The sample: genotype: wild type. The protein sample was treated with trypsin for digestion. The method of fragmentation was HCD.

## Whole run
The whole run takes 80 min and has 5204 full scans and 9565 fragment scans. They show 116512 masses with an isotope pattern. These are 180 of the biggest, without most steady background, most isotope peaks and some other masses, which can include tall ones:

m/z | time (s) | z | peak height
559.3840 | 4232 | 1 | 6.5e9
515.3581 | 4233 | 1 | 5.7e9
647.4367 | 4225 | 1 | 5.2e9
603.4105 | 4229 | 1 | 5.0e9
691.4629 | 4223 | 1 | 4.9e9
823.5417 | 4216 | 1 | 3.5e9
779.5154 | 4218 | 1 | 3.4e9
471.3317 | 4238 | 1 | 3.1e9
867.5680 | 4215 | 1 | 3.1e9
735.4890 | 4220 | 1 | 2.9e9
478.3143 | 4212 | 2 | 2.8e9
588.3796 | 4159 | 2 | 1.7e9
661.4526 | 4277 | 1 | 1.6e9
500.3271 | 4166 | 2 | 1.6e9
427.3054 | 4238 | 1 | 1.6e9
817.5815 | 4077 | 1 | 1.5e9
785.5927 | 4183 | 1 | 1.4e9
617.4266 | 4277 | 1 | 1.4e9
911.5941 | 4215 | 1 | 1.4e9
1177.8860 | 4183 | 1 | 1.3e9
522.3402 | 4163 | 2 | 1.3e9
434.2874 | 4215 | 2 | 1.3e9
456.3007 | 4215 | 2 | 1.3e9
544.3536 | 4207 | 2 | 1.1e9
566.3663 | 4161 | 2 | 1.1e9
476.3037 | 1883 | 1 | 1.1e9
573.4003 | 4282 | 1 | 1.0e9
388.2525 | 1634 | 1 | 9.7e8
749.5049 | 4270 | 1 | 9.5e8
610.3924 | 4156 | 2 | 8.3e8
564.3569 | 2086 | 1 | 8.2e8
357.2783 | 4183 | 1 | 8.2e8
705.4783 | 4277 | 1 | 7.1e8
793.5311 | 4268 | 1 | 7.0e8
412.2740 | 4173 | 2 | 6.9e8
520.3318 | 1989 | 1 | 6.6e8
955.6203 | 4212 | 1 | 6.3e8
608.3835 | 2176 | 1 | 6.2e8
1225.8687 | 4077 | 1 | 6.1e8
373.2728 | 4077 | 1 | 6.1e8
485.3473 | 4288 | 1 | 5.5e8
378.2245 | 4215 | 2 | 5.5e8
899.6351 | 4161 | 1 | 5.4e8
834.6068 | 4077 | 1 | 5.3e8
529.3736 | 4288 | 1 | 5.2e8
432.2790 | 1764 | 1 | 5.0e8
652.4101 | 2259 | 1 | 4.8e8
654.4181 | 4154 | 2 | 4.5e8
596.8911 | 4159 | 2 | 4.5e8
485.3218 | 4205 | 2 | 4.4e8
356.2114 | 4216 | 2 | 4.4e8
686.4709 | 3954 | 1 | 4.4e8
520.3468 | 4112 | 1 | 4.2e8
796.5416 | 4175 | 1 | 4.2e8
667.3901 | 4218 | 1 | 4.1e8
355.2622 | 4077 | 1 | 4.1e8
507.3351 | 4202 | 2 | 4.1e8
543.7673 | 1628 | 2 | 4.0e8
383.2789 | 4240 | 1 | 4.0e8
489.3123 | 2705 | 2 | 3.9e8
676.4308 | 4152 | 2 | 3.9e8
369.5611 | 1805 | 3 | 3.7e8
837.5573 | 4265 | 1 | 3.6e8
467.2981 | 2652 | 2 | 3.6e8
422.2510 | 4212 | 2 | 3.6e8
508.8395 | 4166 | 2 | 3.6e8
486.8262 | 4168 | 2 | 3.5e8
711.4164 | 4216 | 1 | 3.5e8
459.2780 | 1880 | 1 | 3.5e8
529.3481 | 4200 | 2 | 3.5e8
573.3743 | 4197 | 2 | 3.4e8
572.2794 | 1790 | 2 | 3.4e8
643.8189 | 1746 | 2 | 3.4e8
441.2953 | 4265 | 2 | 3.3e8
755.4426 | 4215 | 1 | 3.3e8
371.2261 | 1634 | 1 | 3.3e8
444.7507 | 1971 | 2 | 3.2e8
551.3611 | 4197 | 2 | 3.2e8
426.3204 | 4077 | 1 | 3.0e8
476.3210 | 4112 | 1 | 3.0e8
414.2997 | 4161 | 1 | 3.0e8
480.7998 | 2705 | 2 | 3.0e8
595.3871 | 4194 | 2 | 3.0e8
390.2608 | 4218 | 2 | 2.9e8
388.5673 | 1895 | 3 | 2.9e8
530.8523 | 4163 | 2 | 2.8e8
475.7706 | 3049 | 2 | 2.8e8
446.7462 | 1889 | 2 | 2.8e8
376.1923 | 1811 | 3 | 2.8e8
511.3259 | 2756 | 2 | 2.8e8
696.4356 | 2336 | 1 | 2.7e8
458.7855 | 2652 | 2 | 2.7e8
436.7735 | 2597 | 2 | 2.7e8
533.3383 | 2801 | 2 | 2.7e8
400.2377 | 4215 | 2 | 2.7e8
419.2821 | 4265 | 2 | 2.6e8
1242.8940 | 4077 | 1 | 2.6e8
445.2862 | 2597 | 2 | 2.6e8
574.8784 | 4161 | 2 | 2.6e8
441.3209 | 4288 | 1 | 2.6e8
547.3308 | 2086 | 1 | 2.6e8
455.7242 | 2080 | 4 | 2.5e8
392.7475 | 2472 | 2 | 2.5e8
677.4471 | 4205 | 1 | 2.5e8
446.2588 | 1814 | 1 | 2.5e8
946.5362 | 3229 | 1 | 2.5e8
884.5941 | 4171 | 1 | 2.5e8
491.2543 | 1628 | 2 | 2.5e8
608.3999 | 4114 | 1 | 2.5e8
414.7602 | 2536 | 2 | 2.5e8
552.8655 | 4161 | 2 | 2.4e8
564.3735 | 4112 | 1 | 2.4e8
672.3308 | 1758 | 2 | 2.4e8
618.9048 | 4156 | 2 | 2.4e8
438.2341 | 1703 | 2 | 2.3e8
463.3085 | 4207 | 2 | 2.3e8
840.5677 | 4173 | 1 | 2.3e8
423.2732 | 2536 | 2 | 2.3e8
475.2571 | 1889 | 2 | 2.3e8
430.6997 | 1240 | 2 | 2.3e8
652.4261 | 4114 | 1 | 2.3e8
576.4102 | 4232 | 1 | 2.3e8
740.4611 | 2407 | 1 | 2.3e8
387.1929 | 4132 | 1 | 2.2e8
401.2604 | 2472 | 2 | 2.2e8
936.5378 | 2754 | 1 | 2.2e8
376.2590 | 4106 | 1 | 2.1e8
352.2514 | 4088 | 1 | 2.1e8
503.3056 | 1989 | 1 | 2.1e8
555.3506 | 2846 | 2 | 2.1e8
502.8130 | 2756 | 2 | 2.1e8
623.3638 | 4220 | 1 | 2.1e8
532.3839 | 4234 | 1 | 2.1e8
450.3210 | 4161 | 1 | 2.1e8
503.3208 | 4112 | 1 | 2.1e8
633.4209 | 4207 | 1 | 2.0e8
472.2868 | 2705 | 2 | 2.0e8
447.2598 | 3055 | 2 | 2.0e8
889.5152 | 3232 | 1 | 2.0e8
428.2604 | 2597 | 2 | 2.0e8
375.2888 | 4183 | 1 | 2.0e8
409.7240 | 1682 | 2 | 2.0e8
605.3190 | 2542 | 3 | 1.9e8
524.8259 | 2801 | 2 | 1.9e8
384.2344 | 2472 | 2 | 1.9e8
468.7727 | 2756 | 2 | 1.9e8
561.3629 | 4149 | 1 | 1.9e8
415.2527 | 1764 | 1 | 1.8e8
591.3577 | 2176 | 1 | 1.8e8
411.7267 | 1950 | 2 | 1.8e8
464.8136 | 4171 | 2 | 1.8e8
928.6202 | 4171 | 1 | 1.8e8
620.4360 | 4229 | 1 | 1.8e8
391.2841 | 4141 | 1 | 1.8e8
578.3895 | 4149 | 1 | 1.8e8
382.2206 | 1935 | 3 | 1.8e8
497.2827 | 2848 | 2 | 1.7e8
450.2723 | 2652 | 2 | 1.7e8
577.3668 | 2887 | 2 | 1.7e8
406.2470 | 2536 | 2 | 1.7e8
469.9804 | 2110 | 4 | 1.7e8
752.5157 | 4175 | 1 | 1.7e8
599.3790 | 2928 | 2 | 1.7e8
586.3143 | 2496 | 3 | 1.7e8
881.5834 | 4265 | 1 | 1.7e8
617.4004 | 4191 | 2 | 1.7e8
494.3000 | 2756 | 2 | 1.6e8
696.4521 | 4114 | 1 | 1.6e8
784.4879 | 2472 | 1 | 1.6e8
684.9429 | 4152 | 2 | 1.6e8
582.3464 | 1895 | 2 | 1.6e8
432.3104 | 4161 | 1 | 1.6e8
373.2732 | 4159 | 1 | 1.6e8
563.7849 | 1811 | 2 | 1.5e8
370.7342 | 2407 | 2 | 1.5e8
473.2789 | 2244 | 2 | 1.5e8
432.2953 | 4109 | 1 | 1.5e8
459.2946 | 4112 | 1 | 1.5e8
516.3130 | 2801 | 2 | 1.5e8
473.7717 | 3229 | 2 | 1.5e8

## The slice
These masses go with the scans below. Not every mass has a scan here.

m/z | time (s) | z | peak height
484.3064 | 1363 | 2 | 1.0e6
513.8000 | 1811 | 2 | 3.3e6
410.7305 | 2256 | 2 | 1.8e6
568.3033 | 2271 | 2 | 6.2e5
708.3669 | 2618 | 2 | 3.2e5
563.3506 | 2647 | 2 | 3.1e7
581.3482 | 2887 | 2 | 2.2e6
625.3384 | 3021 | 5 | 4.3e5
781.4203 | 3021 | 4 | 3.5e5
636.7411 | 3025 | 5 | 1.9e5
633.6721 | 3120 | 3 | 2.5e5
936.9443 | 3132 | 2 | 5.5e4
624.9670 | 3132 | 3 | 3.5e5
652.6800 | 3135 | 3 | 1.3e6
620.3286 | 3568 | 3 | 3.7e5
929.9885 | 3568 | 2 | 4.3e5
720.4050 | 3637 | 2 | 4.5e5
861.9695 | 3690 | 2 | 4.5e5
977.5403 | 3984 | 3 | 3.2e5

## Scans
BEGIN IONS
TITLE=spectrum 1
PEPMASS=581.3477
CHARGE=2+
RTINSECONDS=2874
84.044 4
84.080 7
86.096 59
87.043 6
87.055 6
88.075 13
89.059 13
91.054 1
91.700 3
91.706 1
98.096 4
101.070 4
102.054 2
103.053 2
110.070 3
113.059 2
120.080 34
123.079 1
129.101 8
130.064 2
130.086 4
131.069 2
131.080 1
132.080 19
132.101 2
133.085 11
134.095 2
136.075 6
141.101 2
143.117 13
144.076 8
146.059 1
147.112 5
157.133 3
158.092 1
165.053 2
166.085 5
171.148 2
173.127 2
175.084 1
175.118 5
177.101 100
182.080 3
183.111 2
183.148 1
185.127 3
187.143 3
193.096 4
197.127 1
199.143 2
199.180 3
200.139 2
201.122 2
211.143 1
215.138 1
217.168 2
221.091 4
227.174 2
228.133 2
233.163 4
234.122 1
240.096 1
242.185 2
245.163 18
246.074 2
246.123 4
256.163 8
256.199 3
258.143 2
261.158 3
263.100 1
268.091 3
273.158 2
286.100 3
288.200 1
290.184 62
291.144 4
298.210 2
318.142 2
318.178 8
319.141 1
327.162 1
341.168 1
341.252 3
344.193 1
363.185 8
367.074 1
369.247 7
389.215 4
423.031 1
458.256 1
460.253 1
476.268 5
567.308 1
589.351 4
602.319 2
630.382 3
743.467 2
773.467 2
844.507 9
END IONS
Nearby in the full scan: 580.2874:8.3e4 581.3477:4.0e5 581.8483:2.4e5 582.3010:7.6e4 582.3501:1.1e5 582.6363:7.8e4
Peak assignments: [(177.101, "a1"), (290.184, "a2"), (86.096, "Imm-L/I"), (120.080, "Imm-F"), (844.507, "y8"), (318.178, "b2"), (363.185, "y3"), (129.101, "y1-H2O"), (256.163, "int IAA"), (369.247, "int IAAI"), (84.080, "Imm-K-NH3"), (476.268, "y4"), (147.112, "y1"), (84.044, "Imm-E-H2O"), (389.215, "b3"), (589.351, "y5"), (130.086, "y1-NH3"), (199.180, "int II-CO"), (185.127, "int IA"), (157.133, "int IA-CO"), (227.174, "int II"), (102.054, "Imm-E"), (773.467, "y7"), (298.210, "int AII"), (201.122, "int LS"), (183.111, "int LS-H2O"), (258.143, "y2-H2O"), (173.127, "int LS-CO"), (460.253, "b4"), (458.256, "y4-H2O")]
Peptide matches:
  (+57.02)-FIAAIILSEK 0.75

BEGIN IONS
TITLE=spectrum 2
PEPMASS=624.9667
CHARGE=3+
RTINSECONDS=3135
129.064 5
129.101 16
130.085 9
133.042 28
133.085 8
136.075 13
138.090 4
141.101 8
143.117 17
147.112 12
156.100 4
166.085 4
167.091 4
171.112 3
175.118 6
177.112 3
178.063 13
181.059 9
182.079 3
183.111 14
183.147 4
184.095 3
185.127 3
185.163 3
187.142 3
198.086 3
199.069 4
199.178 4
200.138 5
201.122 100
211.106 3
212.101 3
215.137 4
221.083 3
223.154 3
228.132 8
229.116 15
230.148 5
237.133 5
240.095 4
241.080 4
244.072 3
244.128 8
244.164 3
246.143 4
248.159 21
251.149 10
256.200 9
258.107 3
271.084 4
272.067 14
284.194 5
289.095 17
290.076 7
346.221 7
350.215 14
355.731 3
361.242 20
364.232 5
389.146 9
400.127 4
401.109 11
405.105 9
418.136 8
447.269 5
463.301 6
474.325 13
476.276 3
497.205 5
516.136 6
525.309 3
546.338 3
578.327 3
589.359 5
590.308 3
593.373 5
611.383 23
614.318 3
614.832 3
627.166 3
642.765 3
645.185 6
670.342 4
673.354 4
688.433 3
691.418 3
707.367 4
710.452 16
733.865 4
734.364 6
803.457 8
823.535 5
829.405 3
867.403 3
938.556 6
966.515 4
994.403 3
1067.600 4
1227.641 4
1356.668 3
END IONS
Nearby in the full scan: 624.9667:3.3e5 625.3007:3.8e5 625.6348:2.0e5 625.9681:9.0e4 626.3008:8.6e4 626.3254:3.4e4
Peak assignments: [(201.122, "a2"), (133.042, "Imm-C(cam)"), (611.383, "y5"), (248.159, "y2"), (361.242, "y3"), (710.452, "y6"), (129.101, "y1-H2O"), (229.116, "b2"), (350.215, "int IVH"), (474.325, "y4"), (147.112, "y1"), (405.105, "int C(+57.02)ED"), (130.085, "y1-NH3"), (389.146, "b3"), (418.136, "int C(+57.02)QE"), (938.556, "y8"), (463.301, "int IVHL"), (734.364, "y12-H2O(2+) iso1"), (823.535, "y7"), (230.148, "y2-H2O"), (364.232, "int HLL"), (593.373, "y5-H2O"), (1067.600, "y9"), (1227.641, "y10"), (400.127, "int C(+57.02)QE-H2O"), (733.865, "y12-H2O(2+)"), (1356.668, "y11"), (614.318, "y10(2+)"), (355.731, "y6(2+)"), (211.106, "b2-H2O")]
Peptide matches:
  DLC(+57.02)QEC(+57.02)EDIVHLLTK 0.99

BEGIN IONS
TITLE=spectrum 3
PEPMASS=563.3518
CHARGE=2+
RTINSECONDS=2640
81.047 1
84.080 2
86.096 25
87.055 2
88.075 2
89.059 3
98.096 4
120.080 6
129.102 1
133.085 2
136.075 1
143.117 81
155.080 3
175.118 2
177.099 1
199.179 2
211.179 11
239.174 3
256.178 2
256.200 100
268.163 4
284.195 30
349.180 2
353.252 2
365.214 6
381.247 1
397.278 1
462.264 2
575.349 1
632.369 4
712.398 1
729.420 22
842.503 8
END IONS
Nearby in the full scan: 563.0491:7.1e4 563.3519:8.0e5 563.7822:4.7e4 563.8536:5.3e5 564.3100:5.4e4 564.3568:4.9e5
Peak assignments: [(256.200, "a2"), (143.117, "a1"), (284.195, "b2"), (86.096, "Imm-L/I"), (729.420, "y7"), (842.503, "y8"), (365.214, "y7(2+)"), (268.163, "int LPG"), (632.369, "y6"), (155.080, "int PG"), (175.118, "y1"), (462.264, "y4"), (349.180, "y3"), (381.247, "int ILPG"), (712.398, "y7-NH3"), (397.278, "b3"), (575.349, "y5")]
Peptide matches:
  (+57.02)-LILPGLISSR 0.70

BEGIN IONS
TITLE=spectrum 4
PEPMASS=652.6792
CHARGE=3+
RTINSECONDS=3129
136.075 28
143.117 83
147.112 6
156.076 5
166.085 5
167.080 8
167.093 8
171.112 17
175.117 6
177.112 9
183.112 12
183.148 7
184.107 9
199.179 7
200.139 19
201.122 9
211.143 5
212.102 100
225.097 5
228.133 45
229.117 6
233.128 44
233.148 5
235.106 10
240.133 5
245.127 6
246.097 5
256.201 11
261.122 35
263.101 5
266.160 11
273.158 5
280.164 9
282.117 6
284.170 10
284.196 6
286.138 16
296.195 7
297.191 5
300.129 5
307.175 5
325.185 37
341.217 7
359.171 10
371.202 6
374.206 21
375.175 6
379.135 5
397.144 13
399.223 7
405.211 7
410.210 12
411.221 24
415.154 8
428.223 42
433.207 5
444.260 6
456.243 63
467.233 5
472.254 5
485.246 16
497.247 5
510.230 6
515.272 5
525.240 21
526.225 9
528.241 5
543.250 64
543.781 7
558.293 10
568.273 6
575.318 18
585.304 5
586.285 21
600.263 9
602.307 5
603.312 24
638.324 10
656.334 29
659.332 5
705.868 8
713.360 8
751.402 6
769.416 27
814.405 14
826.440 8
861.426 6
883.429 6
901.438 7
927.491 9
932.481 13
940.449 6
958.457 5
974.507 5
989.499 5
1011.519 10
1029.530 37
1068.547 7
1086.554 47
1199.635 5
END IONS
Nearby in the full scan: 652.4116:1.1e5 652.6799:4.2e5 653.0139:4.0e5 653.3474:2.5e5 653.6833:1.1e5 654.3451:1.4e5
Peak assignments: [(212.102, "int PN"), (143.117, "a1"), (543.250, "y5"), (456.243, "b4"), (228.133, "b2"), (233.128, "int PY-CO"), (428.223, "y4"), (325.185, "int PNL"), (1029.530, "y9"), (261.122, "int PY"), (656.334, "y6"), (136.075, "Imm-Y"), (769.416, "y7"), (603.312, "b5"), (525.240, "y5-H2O"), (374.206, "int LPY"), (200.139, "a2"), (575.318, "a5"), (171.112, "b1"), (286.138, "int GLD"), (814.405, "b7"), (932.481, "y8"), (397.144, "int DGSH"), (410.210, "y4-H2O"), (266.160, "y2-H2O"), (638.324, "y6-H2O"), (359.171, "int FPN"), (1011.519, "y9-H2O"), (284.170, "y2"), (235.106, "int DF-CO"), (927.491, "b8"), (201.122, "int LD-CO"), (526.225, "y5-NH3"), (184.107, "int PN-CO"), (183.148, "int LP-CO"), (341.217, "b3"), (399.223, "int LIDG"), (751.402, "y7-H2O"), (371.202, "y3"), (229.117, "int LD"), (147.112, "y1"), (282.117, "int GSH"), (245.127, "int FP"), (211.143, "int LP"), (659.332, "int PYLIDG"), (515.272, "y9(2+)"), (472.254, "int FPNL"), (225.097, "int SH"), (433.207, "int GLDF"), (585.304, "b5-H2O"), (263.101, "int DF")]
Peptide matches:
  (+57.02)-LGLDFPNLPYLIDGSHK 0.90

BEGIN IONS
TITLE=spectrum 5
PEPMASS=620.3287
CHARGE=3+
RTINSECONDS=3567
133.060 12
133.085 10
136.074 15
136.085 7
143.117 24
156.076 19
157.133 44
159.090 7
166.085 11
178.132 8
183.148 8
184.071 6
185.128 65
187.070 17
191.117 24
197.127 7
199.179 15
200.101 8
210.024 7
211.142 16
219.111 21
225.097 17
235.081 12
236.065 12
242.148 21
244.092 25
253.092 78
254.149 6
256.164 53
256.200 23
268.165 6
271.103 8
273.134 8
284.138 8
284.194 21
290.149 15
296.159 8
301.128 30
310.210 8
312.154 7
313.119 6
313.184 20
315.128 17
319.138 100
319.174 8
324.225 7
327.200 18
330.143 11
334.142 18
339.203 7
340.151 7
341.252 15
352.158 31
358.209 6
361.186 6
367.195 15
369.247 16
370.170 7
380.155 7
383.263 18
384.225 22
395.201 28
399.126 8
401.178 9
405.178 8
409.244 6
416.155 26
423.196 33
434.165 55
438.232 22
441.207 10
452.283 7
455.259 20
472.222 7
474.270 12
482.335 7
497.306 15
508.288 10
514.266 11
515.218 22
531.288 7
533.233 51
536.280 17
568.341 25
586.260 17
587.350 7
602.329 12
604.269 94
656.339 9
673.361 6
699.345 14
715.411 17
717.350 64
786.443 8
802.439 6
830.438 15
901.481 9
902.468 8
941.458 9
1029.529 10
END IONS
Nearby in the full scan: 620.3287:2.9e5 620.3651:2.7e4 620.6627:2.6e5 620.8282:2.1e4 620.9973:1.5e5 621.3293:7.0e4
Peak assignments: [(319.138, "y2"), (604.269, "y5"), (253.092, "int DH"), (185.128, "b2"), (717.350, "y6"), (434.165, "y3"), (256.164, "b3"), (533.233, "y4"), (157.133, "a2"), (423.196, "int AVDH"), (352.158, "int VDH"), (301.128, "y2-H2O"), (416.155, "y3-H2O"), (568.341, "b6"), (244.092, "int DQ"), (191.117, "int AF-CO"), (515.218, "y4-H2O"), (384.225, "int AALQ"), (242.148, "int LQ"), (284.194, "int IAV"), (219.111, "int AF"), (313.184, "int ALQ"), (315.128, "int ADQ"), (187.070, "int AD"), (715.411, "b7"), (586.260, "y5-H2O"), (225.097, "int DH-CO"), (369.247, "b4"), (497.306, "b5"), (136.074, "Imm-Y"), (830.438, "y7"), (290.149, "int AFA"), (341.252, "a4"), (699.345, "y6-H2O"), (1029.529, "b10"), (901.481, "b9"), (786.443, "b8"), (405.178, "int AFAD"), (200.101, "int QA")]
Peptide matches:
  IAALQAFADQLIAVDHY 0.99

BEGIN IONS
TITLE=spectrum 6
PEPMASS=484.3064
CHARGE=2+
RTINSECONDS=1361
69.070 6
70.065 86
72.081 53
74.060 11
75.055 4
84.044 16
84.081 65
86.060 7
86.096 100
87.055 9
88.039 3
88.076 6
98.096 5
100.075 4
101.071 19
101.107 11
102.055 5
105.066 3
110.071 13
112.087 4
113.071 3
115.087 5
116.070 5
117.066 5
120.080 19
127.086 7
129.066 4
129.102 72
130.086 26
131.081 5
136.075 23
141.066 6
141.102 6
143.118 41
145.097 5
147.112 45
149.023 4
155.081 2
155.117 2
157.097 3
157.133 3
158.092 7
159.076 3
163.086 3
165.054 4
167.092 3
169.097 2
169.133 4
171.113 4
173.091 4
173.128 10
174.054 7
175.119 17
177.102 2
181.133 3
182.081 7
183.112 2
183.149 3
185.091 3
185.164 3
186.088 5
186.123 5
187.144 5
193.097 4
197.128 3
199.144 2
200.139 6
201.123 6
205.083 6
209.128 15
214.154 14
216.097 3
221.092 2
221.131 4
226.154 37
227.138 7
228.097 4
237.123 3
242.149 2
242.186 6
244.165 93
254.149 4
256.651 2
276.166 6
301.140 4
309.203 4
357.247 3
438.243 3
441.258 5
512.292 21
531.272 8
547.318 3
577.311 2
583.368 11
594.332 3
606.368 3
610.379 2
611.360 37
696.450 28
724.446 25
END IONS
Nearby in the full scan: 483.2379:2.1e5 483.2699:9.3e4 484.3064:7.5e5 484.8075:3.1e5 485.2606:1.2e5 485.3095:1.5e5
Peak assignments: [(86.096, "Imm-L/I"), (244.165, "y2"), (70.065, "Imm-P"), (129.102, "y1-H2O"), (84.081, "Imm-K-NH3"), (72.081, "Imm-V"), (147.112, "y1"), (143.118, "int AV-CO"), (226.154, "y2-H2O"), (611.360, "b5"), (696.450, "a6"), (130.086, "y1-NH3"), (724.446, "b6"), (512.292, "b4"), (101.071, "Imm-Q"), (84.044, "Imm-Q-NH3"), (583.368, "a5"), (101.107, "Imm-K"), (227.138, "y2-NH3"), (441.258, "b3"), (112.087, "Imm-R-NH3"), (171.113, "int AV"), (357.247, "y3"), (594.332, "b5-NH3"), (256.651, "b4(2+)")]
Peptide matches:
  (+57.02)-RVQAVIPK 0.45

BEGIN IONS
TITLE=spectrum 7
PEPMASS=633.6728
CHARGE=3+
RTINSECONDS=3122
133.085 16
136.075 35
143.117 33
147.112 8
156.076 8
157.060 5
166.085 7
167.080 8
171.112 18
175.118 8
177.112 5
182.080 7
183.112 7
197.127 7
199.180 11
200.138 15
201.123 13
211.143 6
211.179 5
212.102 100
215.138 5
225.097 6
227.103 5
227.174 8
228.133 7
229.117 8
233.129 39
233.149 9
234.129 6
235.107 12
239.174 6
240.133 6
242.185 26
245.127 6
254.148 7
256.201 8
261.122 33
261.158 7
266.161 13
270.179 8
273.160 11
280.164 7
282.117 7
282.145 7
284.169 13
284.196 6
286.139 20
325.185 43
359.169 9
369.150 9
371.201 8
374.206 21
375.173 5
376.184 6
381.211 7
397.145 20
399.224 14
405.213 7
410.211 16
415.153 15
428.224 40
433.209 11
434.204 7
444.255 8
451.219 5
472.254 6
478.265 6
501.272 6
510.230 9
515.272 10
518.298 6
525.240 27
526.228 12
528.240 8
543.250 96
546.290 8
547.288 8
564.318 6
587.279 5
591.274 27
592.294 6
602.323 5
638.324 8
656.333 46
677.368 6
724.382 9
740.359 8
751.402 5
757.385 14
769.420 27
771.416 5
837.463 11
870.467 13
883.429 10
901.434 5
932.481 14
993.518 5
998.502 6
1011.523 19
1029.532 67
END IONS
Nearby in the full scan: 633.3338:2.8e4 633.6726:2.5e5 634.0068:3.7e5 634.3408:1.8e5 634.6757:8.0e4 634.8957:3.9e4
Relative to scan 4, this peptide measures about 57.02 Da lighter. Recurring here: that scan's y3, y4, y5, y6, y7, y8, y9 and y9(2+). Moved by the same mass: that scan's b2 to 171.112, b3 to 284.196, b4 to 399.224, b5 to 546.290, b7 to 757.385.
Peak assignments: [(212.102, "int PN"), (543.250, "y5"), (1029.532, "y9"), (656.333, "y6"), (325.185, "int PNL"), (428.224, "y4"), (233.129, "int PY-CO"), (136.075, "Imm-Y"), (143.117, "a2"), (261.122, "int PY"), (769.420, "y7"), (525.240, "y5-H2O"), (374.206, "int LPY"), (286.139, "int GLD"), (397.145, "int DGSH"), (1011.523, "y9-H2O"), (171.112, "b2"), (410.211, "y4-H2O"), (200.138, "int NL-CO"), (757.385, "b7"), (932.481, "y8"), (399.224, "b4"), (870.467, "b8"), (266.161, "y2-H2O"), (201.123, "int LD-CO"), (284.169, "y2"), (526.228, "y5-NH3"), (433.209, "int GLDF"), (199.180, "int LI-CO"), (515.272, "y9(2+)"), (359.169, "int FPN"), (546.290, "b5"), (229.117, "int LD"), (740.359, "b7-NH3"), (638.324, "y6-H2O"), (256.201, "a3"), (227.174, "int LI"), (147.112, "y1"), (371.201, "y3"), (381.211, "b4-H2O"), (228.133, "int NL"), (282.117, "int GSH"), (472.254, "int FPNL"), (677.368, "y12(2+)"), (284.196, "b3"), (376.184, "int LDF"), (245.127, "int FP"), (211.143, "int LP"), (518.298, "a5"), (225.097, "int SH"), (751.402, "y7-H2O")]
Peptide matches:
  LGLDFPNLPYLIDGSHK 0.99

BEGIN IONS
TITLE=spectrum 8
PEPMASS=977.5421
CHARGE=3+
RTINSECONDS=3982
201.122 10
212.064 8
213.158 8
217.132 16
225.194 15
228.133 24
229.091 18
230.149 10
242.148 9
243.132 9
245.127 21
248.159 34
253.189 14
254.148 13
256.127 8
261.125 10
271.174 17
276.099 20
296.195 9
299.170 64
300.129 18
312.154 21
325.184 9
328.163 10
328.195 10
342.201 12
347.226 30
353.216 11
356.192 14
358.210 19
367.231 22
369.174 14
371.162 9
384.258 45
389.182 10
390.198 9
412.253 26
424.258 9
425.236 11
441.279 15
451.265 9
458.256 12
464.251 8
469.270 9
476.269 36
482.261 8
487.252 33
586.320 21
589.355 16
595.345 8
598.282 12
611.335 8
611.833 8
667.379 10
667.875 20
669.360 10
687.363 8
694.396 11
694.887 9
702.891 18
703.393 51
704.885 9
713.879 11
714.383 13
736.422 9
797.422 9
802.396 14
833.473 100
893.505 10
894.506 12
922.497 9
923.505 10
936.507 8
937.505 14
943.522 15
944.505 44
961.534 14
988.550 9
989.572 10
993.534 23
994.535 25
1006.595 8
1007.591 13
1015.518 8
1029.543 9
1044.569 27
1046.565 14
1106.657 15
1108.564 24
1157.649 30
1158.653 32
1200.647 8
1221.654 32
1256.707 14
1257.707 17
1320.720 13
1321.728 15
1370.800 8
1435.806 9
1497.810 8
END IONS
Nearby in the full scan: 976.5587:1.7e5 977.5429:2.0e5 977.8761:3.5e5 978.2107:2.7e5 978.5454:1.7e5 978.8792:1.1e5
Peak assignments: [(833.473, "y7"), (299.170, "b4"), (384.258, "a5"), (944.505, "y8-NH3"), (476.269, "y4"), (248.159, "y2"), (487.252, "int PFLE"), (1221.654, "y10"), (1158.653, "y10-CH4SO iso1"), (1157.649, "y10-CH4SO"), (347.226, "y3"), (1044.569, "y9-CH4SO"), (412.253, "b5"), (228.133, "int LGG"), (1108.564, "y9"), (367.231, "int IGPV"), (586.320, "int PFLEV"), (358.210, "int PFL"), (300.129, "int NNA"), (271.174, "a4"), (589.355, "y5"), (943.522, "y8-H2O"), (1321.728, "y11 iso1"), (441.279, "a6"), (961.534, "y8"), (802.396, "b9"), (1320.720, "y11"), (254.148, "int GPV"), (458.256, "y4-H2O"), (342.201, "int LEV"), (389.182, "int IM(+15.99)Q"), (230.149, "y2-H2O"), (451.265, "b6-H2O"), (736.422, "y6"), (325.184, "int GIGP"), (390.198, "int FLE"), (469.270, "b6"), (242.148, "b3"), (1497.810, "b16"), (611.833, "y10(2+) iso1"), (611.335, "y10(2+)"), (687.363, "int PFLEVT")]
Peptide matches:
  ALGGIGPVDLLVNNAALVIM(+15.99)QPFLEVTK plus a sodium ion in place of a proton (+21.982 Da), site not determined 0.90

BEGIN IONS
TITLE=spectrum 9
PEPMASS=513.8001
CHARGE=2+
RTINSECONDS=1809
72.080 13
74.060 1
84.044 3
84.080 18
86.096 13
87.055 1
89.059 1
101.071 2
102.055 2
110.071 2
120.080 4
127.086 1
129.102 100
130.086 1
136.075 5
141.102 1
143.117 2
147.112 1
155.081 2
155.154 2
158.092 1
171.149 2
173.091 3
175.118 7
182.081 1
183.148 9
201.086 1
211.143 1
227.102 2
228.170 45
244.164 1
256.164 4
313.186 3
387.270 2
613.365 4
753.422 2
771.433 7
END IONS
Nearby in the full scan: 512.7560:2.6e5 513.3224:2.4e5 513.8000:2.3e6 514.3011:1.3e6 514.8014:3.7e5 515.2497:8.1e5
Peak assignments: [(129.102, "a1"), (228.170, "a2"), (86.096, "Imm-L/I"), (72.080, "Imm-V"), (771.433, "y7"), (175.118, "y1"), (256.164, "b2"), (613.365, "y5"), (313.186, "b3"), (84.044, "Imm-E-H2O"), (102.055, "Imm-E"), (227.102, "int PE"), (753.422, "y7-H2O"), (387.270, "y3"), (74.060, "Imm-T"), (158.092, "y1-NH3")]
Peptide matches:
  (+57.02)-VVGTPEVLR 0.55

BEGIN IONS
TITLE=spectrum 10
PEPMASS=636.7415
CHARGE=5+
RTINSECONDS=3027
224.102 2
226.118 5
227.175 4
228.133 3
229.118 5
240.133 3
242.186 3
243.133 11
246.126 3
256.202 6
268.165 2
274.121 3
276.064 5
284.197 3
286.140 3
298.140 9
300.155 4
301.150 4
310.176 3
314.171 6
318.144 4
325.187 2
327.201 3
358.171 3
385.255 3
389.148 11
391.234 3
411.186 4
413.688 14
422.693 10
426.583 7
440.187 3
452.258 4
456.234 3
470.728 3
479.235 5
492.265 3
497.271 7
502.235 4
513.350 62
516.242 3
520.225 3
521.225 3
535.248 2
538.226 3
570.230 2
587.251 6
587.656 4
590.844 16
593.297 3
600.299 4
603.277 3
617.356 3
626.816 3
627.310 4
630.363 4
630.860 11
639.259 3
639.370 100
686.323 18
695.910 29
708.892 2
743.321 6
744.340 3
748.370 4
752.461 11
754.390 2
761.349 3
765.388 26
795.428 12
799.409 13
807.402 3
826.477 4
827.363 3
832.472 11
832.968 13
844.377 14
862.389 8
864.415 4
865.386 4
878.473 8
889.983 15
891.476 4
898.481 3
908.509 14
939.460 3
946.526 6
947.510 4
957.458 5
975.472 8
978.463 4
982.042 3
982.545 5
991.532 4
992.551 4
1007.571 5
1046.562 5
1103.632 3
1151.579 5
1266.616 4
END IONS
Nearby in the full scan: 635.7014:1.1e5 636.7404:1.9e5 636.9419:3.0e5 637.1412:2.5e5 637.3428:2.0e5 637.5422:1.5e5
Peak assignments: [(639.370, "y11(2+)"), (513.350, "y4"), (695.910, "y12(2+)"), (590.844, "y10(2+)"), (889.983, "y15(2+)"), (844.377, "b9-H2O"), (832.968, "y14(2+) iso1"), (752.461, "y13(2+)"), (832.472, "y14(2+)"), (630.860, "y11-NH3(2+)"), (389.148, "int LDC(+57.02)"), (243.133, "int LE"), (422.693, "b9-H2O(2+)"), (862.389, "b9"), (975.472, "b10"), (426.583, "y11(3+)"), (946.526, "y16(2+)"), (314.171, "int LEA"), (957.458, "b10-H2O"), (479.235, "b10-H2O(2+)"), (276.064, "int DC(+57.02)"), (982.545, "y17(2+) iso1"), (229.118, "int LD"), (1046.562, "y18(2+)"), (600.299, "b12-H2O(2+)"), (826.477, "y7"), (227.175, "int LL"), (630.363, "y11-H2O(2+)"), (502.235, "int LDC(+57.02)I"), (301.150, "b2"), (300.155, "int ALD"), (452.258, "int PPTR"), (761.349, "b8"), (246.126, "int C(+57.02)I-CO"), (603.277, "b6"), (385.255, "y3"), (274.121, "int C(+57.02)I"), (982.042, "y17(2+)"), (516.242, "b5"), (358.171, "b3")]
Peptide matches:
  (+57.02)-KDGSASGTTLLEALDC(+57.02)ILPPTRPTDKPLR 0.55
  KD(+57.02)GSASGTTLLEALDC(+57.02)ILPPTRPTDKPLR 0.05

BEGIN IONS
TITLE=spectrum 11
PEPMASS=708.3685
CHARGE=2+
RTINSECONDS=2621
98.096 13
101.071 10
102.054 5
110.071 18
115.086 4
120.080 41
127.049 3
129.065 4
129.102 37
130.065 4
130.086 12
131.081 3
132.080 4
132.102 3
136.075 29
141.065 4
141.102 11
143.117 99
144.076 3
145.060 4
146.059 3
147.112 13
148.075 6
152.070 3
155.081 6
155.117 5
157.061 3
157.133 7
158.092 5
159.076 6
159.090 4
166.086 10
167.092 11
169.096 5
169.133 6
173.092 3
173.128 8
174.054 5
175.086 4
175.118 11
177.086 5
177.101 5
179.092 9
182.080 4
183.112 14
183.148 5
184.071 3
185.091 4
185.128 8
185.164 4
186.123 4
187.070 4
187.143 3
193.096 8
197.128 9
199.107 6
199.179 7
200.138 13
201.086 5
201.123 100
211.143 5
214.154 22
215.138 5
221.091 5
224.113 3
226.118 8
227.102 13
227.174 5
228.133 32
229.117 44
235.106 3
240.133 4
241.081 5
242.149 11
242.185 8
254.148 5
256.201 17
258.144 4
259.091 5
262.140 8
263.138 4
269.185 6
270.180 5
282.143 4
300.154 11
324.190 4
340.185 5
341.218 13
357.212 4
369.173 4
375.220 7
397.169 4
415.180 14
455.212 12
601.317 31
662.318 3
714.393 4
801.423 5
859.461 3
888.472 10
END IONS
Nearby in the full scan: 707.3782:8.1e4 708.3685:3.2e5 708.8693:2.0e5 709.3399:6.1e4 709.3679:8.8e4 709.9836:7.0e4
Peak assignments: [(201.123, "a2"), (229.117, "b2"), (129.102, "y1-H2O"), (601.317, "y5"), (415.180, "b4"), (147.112, "y1"), (130.086, "y1-NH3"), (455.212, "int PEID"), (300.154, "b3"), (888.472, "y8"), (262.140, "y2"), (375.220, "y3"), (801.423, "y7"), (102.054, "Imm-E"), (340.185, "int LPE"), (714.393, "y6"), (357.212, "y3-H2O"), (282.143, "b3-H2O"), (397.169, "b4-H2O")]
Peptide matches:
  DLADLSSLPEIDK 0.99

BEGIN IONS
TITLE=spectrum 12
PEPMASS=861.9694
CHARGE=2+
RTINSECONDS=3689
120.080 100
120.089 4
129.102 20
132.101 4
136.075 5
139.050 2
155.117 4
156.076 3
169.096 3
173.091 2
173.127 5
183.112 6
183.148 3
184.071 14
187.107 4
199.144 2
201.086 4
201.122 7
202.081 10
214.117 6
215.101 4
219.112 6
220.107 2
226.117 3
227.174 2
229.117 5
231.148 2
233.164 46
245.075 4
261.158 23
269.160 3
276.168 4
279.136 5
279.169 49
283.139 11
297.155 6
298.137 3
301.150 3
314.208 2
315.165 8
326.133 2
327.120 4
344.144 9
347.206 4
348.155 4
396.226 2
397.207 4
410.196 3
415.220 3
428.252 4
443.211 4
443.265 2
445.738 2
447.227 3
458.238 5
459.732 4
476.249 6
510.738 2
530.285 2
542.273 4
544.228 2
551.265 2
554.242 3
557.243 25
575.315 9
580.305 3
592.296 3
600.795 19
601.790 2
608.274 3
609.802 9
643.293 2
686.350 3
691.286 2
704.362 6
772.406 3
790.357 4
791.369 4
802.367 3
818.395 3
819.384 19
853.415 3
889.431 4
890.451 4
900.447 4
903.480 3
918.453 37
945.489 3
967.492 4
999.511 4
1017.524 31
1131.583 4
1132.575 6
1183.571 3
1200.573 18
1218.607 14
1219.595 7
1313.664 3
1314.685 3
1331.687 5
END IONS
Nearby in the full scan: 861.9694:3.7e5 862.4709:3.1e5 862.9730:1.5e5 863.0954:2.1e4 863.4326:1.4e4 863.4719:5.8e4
Peak assignments: [(120.080, "Imm-F"), (279.169, "y2"), (918.453, "b8"), (1017.524, "b9"), (261.158, "y2-H2O"), (819.384, "b7"), (600.795, "b11-H2O(2+)"), (1200.573, "b11-H2O"), (1218.607, "b11"), (184.071, "int NS-H2O"), (283.139, "int VNS-H2O"), (202.081, "int NS"), (575.315, "b5"), (344.144, "int VED"), (609.802, "b11(2+)"), (315.165, "int NSI"), (201.122, "int SI"), (214.117, "int VN"), (704.362, "b6"), (297.155, "int NSI-H2O"), (219.112, "int FA"), (183.112, "int SI-H2O"), (476.249, "b4"), (229.117, "int EV"), (1331.687, "b12"), (173.127, "int SI-CO"), (458.238, "b4-H2O"), (347.206, "b3"), (459.732, "b8(2+)"), (999.511, "b9-H2O"), (443.211, "int VEDV"), (1131.583, "b10"), (276.168, "b2"), (428.252, "int NSIL"), (215.101, "int DV"), (132.101, "y1"), (900.447, "b8-H2O"), (348.155, "int FAE"), (187.107, "int DV-CO"), (201.086, "int AE"), (245.075, "int ED"), (686.350, "b6-H2O"), (1313.664, "b12-H2O"), (802.367, "b7-NH3"), (410.196, "b7(2+)"), (301.150, "int VNS"), (326.133, "int VED-H2O"), (314.208, "int SIL"), (173.091, "int AE-CO"), (199.144, "int VV"), (227.174, "int IL")]
Peptide matches:
  KFAEVEDVVNSILFL 0.99

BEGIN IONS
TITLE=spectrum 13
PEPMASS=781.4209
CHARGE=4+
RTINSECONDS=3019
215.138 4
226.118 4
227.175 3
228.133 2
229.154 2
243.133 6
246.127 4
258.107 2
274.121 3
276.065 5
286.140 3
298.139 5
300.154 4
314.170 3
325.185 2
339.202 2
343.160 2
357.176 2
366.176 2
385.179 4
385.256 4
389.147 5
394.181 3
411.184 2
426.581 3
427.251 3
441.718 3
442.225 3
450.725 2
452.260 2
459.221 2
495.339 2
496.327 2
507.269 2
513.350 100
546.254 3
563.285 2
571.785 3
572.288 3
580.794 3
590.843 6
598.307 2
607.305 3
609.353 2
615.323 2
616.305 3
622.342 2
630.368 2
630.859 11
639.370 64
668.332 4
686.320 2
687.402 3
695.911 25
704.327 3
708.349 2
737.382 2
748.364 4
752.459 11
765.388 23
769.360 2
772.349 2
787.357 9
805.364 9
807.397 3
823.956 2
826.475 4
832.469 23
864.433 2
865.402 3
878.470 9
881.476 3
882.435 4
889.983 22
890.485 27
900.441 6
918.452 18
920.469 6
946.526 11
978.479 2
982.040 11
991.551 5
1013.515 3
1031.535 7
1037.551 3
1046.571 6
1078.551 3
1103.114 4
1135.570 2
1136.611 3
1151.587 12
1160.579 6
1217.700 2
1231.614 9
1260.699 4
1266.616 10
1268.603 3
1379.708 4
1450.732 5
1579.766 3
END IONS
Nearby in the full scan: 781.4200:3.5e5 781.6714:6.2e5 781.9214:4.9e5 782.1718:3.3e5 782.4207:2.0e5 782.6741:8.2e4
Peak assignments: [(513.350, "y4"), (639.370, "y11(2+)"), (890.485, "y15(2+) iso1"), (695.911, "y12(2+)"), (832.469, "y14(2+)"), (889.983, "y15(2+)"), (918.452, "b10"), (946.526, "y16(2+)"), (982.040, "y17(2+)"), (630.859, "y11-NH3(2+)"), (752.459, "y13(2+)"), (805.364, "b9"), (1231.614, "b13"), (787.357, "b9-H2O"), (1031.535, "b11"), (590.843, "y10(2+)"), (900.441, "b10-H2O"), (1160.579, "b12"), (1046.571, "y18(2+)"), (243.133, "int LE"), (389.147, "int LDC(+57.02)"), (276.065, "int DC(+57.02)"), (226.118, "b2-H2O"), (826.475, "y7"), (385.256, "y3"), (1103.114, "y19(2+)"), (246.127, "int C(+57.02)I-CO"), (1260.699, "y22(2+)"), (668.332, "int PTRPTD"), (215.138, "int TL"), (300.154, "int ALD"), (616.305, "b13(2+)"), (227.175, "int LL"), (881.476, "y15-NH3(2+)"), (607.305, "b13-H2O(2+)"), (704.327, "b8"), (1037.551, "y18-H2O(2+)"), (580.794, "b12(2+)"), (1013.515, "b11-H2O"), (314.170, "int LEA"), (546.254, "b6"), (687.402, "y12-NH3(2+)"), (572.288, "b12-H2O(2+) iso1"), (571.785, "b12-H2O(2+)"), (274.121, "int C(+57.02)I"), (426.581, "y11(3+)"), (394.181, "b9-H2O(2+)"), (496.327, "y4-NH3"), (823.956, "y14-NH3(2+)"), (452.260, "int PPTR"), (450.725, "b10-H2O(2+)"), (507.269, "b11-H2O(2+)"), (459.221, "b5"), (630.368, "y11-H2O(2+)"), (495.339, "y4-H2O")]
Peptide matches:
  KDGSASGTTLLEALDC(+57.02)ILPPTRPTDKPLR 0.99

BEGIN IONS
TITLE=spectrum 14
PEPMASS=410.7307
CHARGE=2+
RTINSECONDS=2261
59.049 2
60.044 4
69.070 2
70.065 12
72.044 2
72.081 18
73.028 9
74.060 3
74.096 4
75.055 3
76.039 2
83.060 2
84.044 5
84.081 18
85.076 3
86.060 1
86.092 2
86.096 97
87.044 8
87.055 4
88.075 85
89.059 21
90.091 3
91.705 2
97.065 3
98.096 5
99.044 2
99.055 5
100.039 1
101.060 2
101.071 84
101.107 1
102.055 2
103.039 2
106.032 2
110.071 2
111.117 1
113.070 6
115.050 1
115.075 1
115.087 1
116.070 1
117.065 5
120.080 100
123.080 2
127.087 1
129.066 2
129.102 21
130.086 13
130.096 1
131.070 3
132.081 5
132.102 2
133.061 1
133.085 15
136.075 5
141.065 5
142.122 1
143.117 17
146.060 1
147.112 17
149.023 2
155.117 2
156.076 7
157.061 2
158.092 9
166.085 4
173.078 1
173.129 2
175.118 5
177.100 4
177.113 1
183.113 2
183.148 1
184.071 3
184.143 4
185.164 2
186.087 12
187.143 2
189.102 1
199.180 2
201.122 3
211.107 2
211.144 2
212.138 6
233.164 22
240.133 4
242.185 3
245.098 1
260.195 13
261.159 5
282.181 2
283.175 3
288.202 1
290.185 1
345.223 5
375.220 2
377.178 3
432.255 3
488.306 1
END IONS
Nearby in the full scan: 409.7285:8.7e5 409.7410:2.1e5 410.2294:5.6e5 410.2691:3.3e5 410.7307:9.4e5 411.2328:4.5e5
Peak assignments: [(120.080, "Imm-F"), (86.096, "Imm-L/I"), (101.071, "a1"), (233.164, "int FL-CO"), (129.102, "y1-H2O"), (84.081, "Imm-K-NH3"), (147.112, "y1"), (130.086, "y1-NH3"), (260.195, "y2"), (186.087, "b2"), (158.092, "a2"), (261.159, "int FL"), (242.185, "y2-H2O"), (129.066, "b1"), (375.220, "y3"), (488.306, "y4"), (101.107, "Imm-K")]
Peptide matches:
  (+57.02)-AGFLDLK 0.70

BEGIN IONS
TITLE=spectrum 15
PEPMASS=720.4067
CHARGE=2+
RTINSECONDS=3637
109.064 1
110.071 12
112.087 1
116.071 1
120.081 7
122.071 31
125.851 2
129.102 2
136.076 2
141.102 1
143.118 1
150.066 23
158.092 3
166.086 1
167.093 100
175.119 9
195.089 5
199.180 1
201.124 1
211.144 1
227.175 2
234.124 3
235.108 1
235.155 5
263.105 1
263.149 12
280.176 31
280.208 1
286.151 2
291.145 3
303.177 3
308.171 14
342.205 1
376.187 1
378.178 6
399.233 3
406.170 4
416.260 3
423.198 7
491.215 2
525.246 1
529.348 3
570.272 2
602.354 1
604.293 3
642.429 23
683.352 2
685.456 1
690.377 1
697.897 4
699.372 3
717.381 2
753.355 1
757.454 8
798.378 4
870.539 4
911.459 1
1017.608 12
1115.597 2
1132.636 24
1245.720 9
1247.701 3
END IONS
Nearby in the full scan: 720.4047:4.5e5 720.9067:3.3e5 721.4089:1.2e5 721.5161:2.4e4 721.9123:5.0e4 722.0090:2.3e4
Peak assignments: [(167.093, "a1"), (280.176, "a2"), (1132.636, "y10"), (642.429, "y6"), (308.171, "b2"), (110.071, "Imm-H"), (1017.608, "y9"), (1245.720, "y11"), (175.119, "y1"), (757.454, "y7"), (120.081, "Imm-F"), (423.198, "b3"), (195.089, "b1"), (798.378, "b6"), (870.539, "y8"), (529.348, "y5"), (303.177, "y3"), (416.260, "y4"), (158.092, "y1-NH3"), (399.233, "y4-NH3"), (286.151, "y3-NH3"), (491.215, "int DFLD"), (570.272, "b4"), (227.175, "int IL"), (683.352, "b5"), (376.187, "int LDF"), (342.205, "int LDI"), (112.087, "Imm-R-NH3"), (235.108, "int DF-CO"), (263.105, "int DF"), (911.459, "b7"), (199.180, "int IL-CO")]
Peptide matches:
  (+57.02)-HLDFLDILLGAR 0.50
  H(+57.02)LDFLDILLGAR 0.40

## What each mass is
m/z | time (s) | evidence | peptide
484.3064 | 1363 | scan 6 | (+57.02)-RVQAVIPK (only a guess)
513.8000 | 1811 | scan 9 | (+57.02)-VVGTPEVLR (uncertain)
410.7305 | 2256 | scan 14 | (+57.02)-AGFLDLK (uncertain)
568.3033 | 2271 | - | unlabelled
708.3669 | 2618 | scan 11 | DLADLSSLPEIDK
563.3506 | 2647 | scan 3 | (+57.02)-LILPGLISSR (uncertain)
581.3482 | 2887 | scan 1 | (+57.02)-FIAAIILSEK (uncertain)
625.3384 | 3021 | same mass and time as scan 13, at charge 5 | KDGSASGTTLLEALDC(+57.02)ILPPTRPTDKPLR
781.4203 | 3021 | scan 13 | KDGSASGTTLLEALDC(+57.02)ILPPTRPTDKPLR
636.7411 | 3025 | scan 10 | (+57.02)-KDGSASGTTLLEALDC(+57.02)ILPPTRPTDKPLR (uncertain)
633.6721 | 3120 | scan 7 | LGLDFPNLPYLIDGSHK
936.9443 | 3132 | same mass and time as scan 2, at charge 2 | DLC(+57.02)QEC(+57.02)EDIVHLLTK
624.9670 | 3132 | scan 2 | DLC(+57.02)QEC(+57.02)EDIVHLLTK
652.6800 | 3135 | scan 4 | (+57.02)-LGLDFPNLPYLIDGSHK
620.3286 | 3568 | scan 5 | IAALQAFADQLIAVDHY
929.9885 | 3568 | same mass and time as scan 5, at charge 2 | IAALQAFADQLIAVDHY
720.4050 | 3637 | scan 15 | (+57.02)-HLDFLDILLGAR (site uncertain)
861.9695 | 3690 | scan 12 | KFAEVEDVVNSILFL
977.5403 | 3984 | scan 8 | ALGGIGPVDLLVNNAALVIM(+15.99)QPFLEVTK with a sodium ion in place of a proton (+21.982 Da); the site is not settled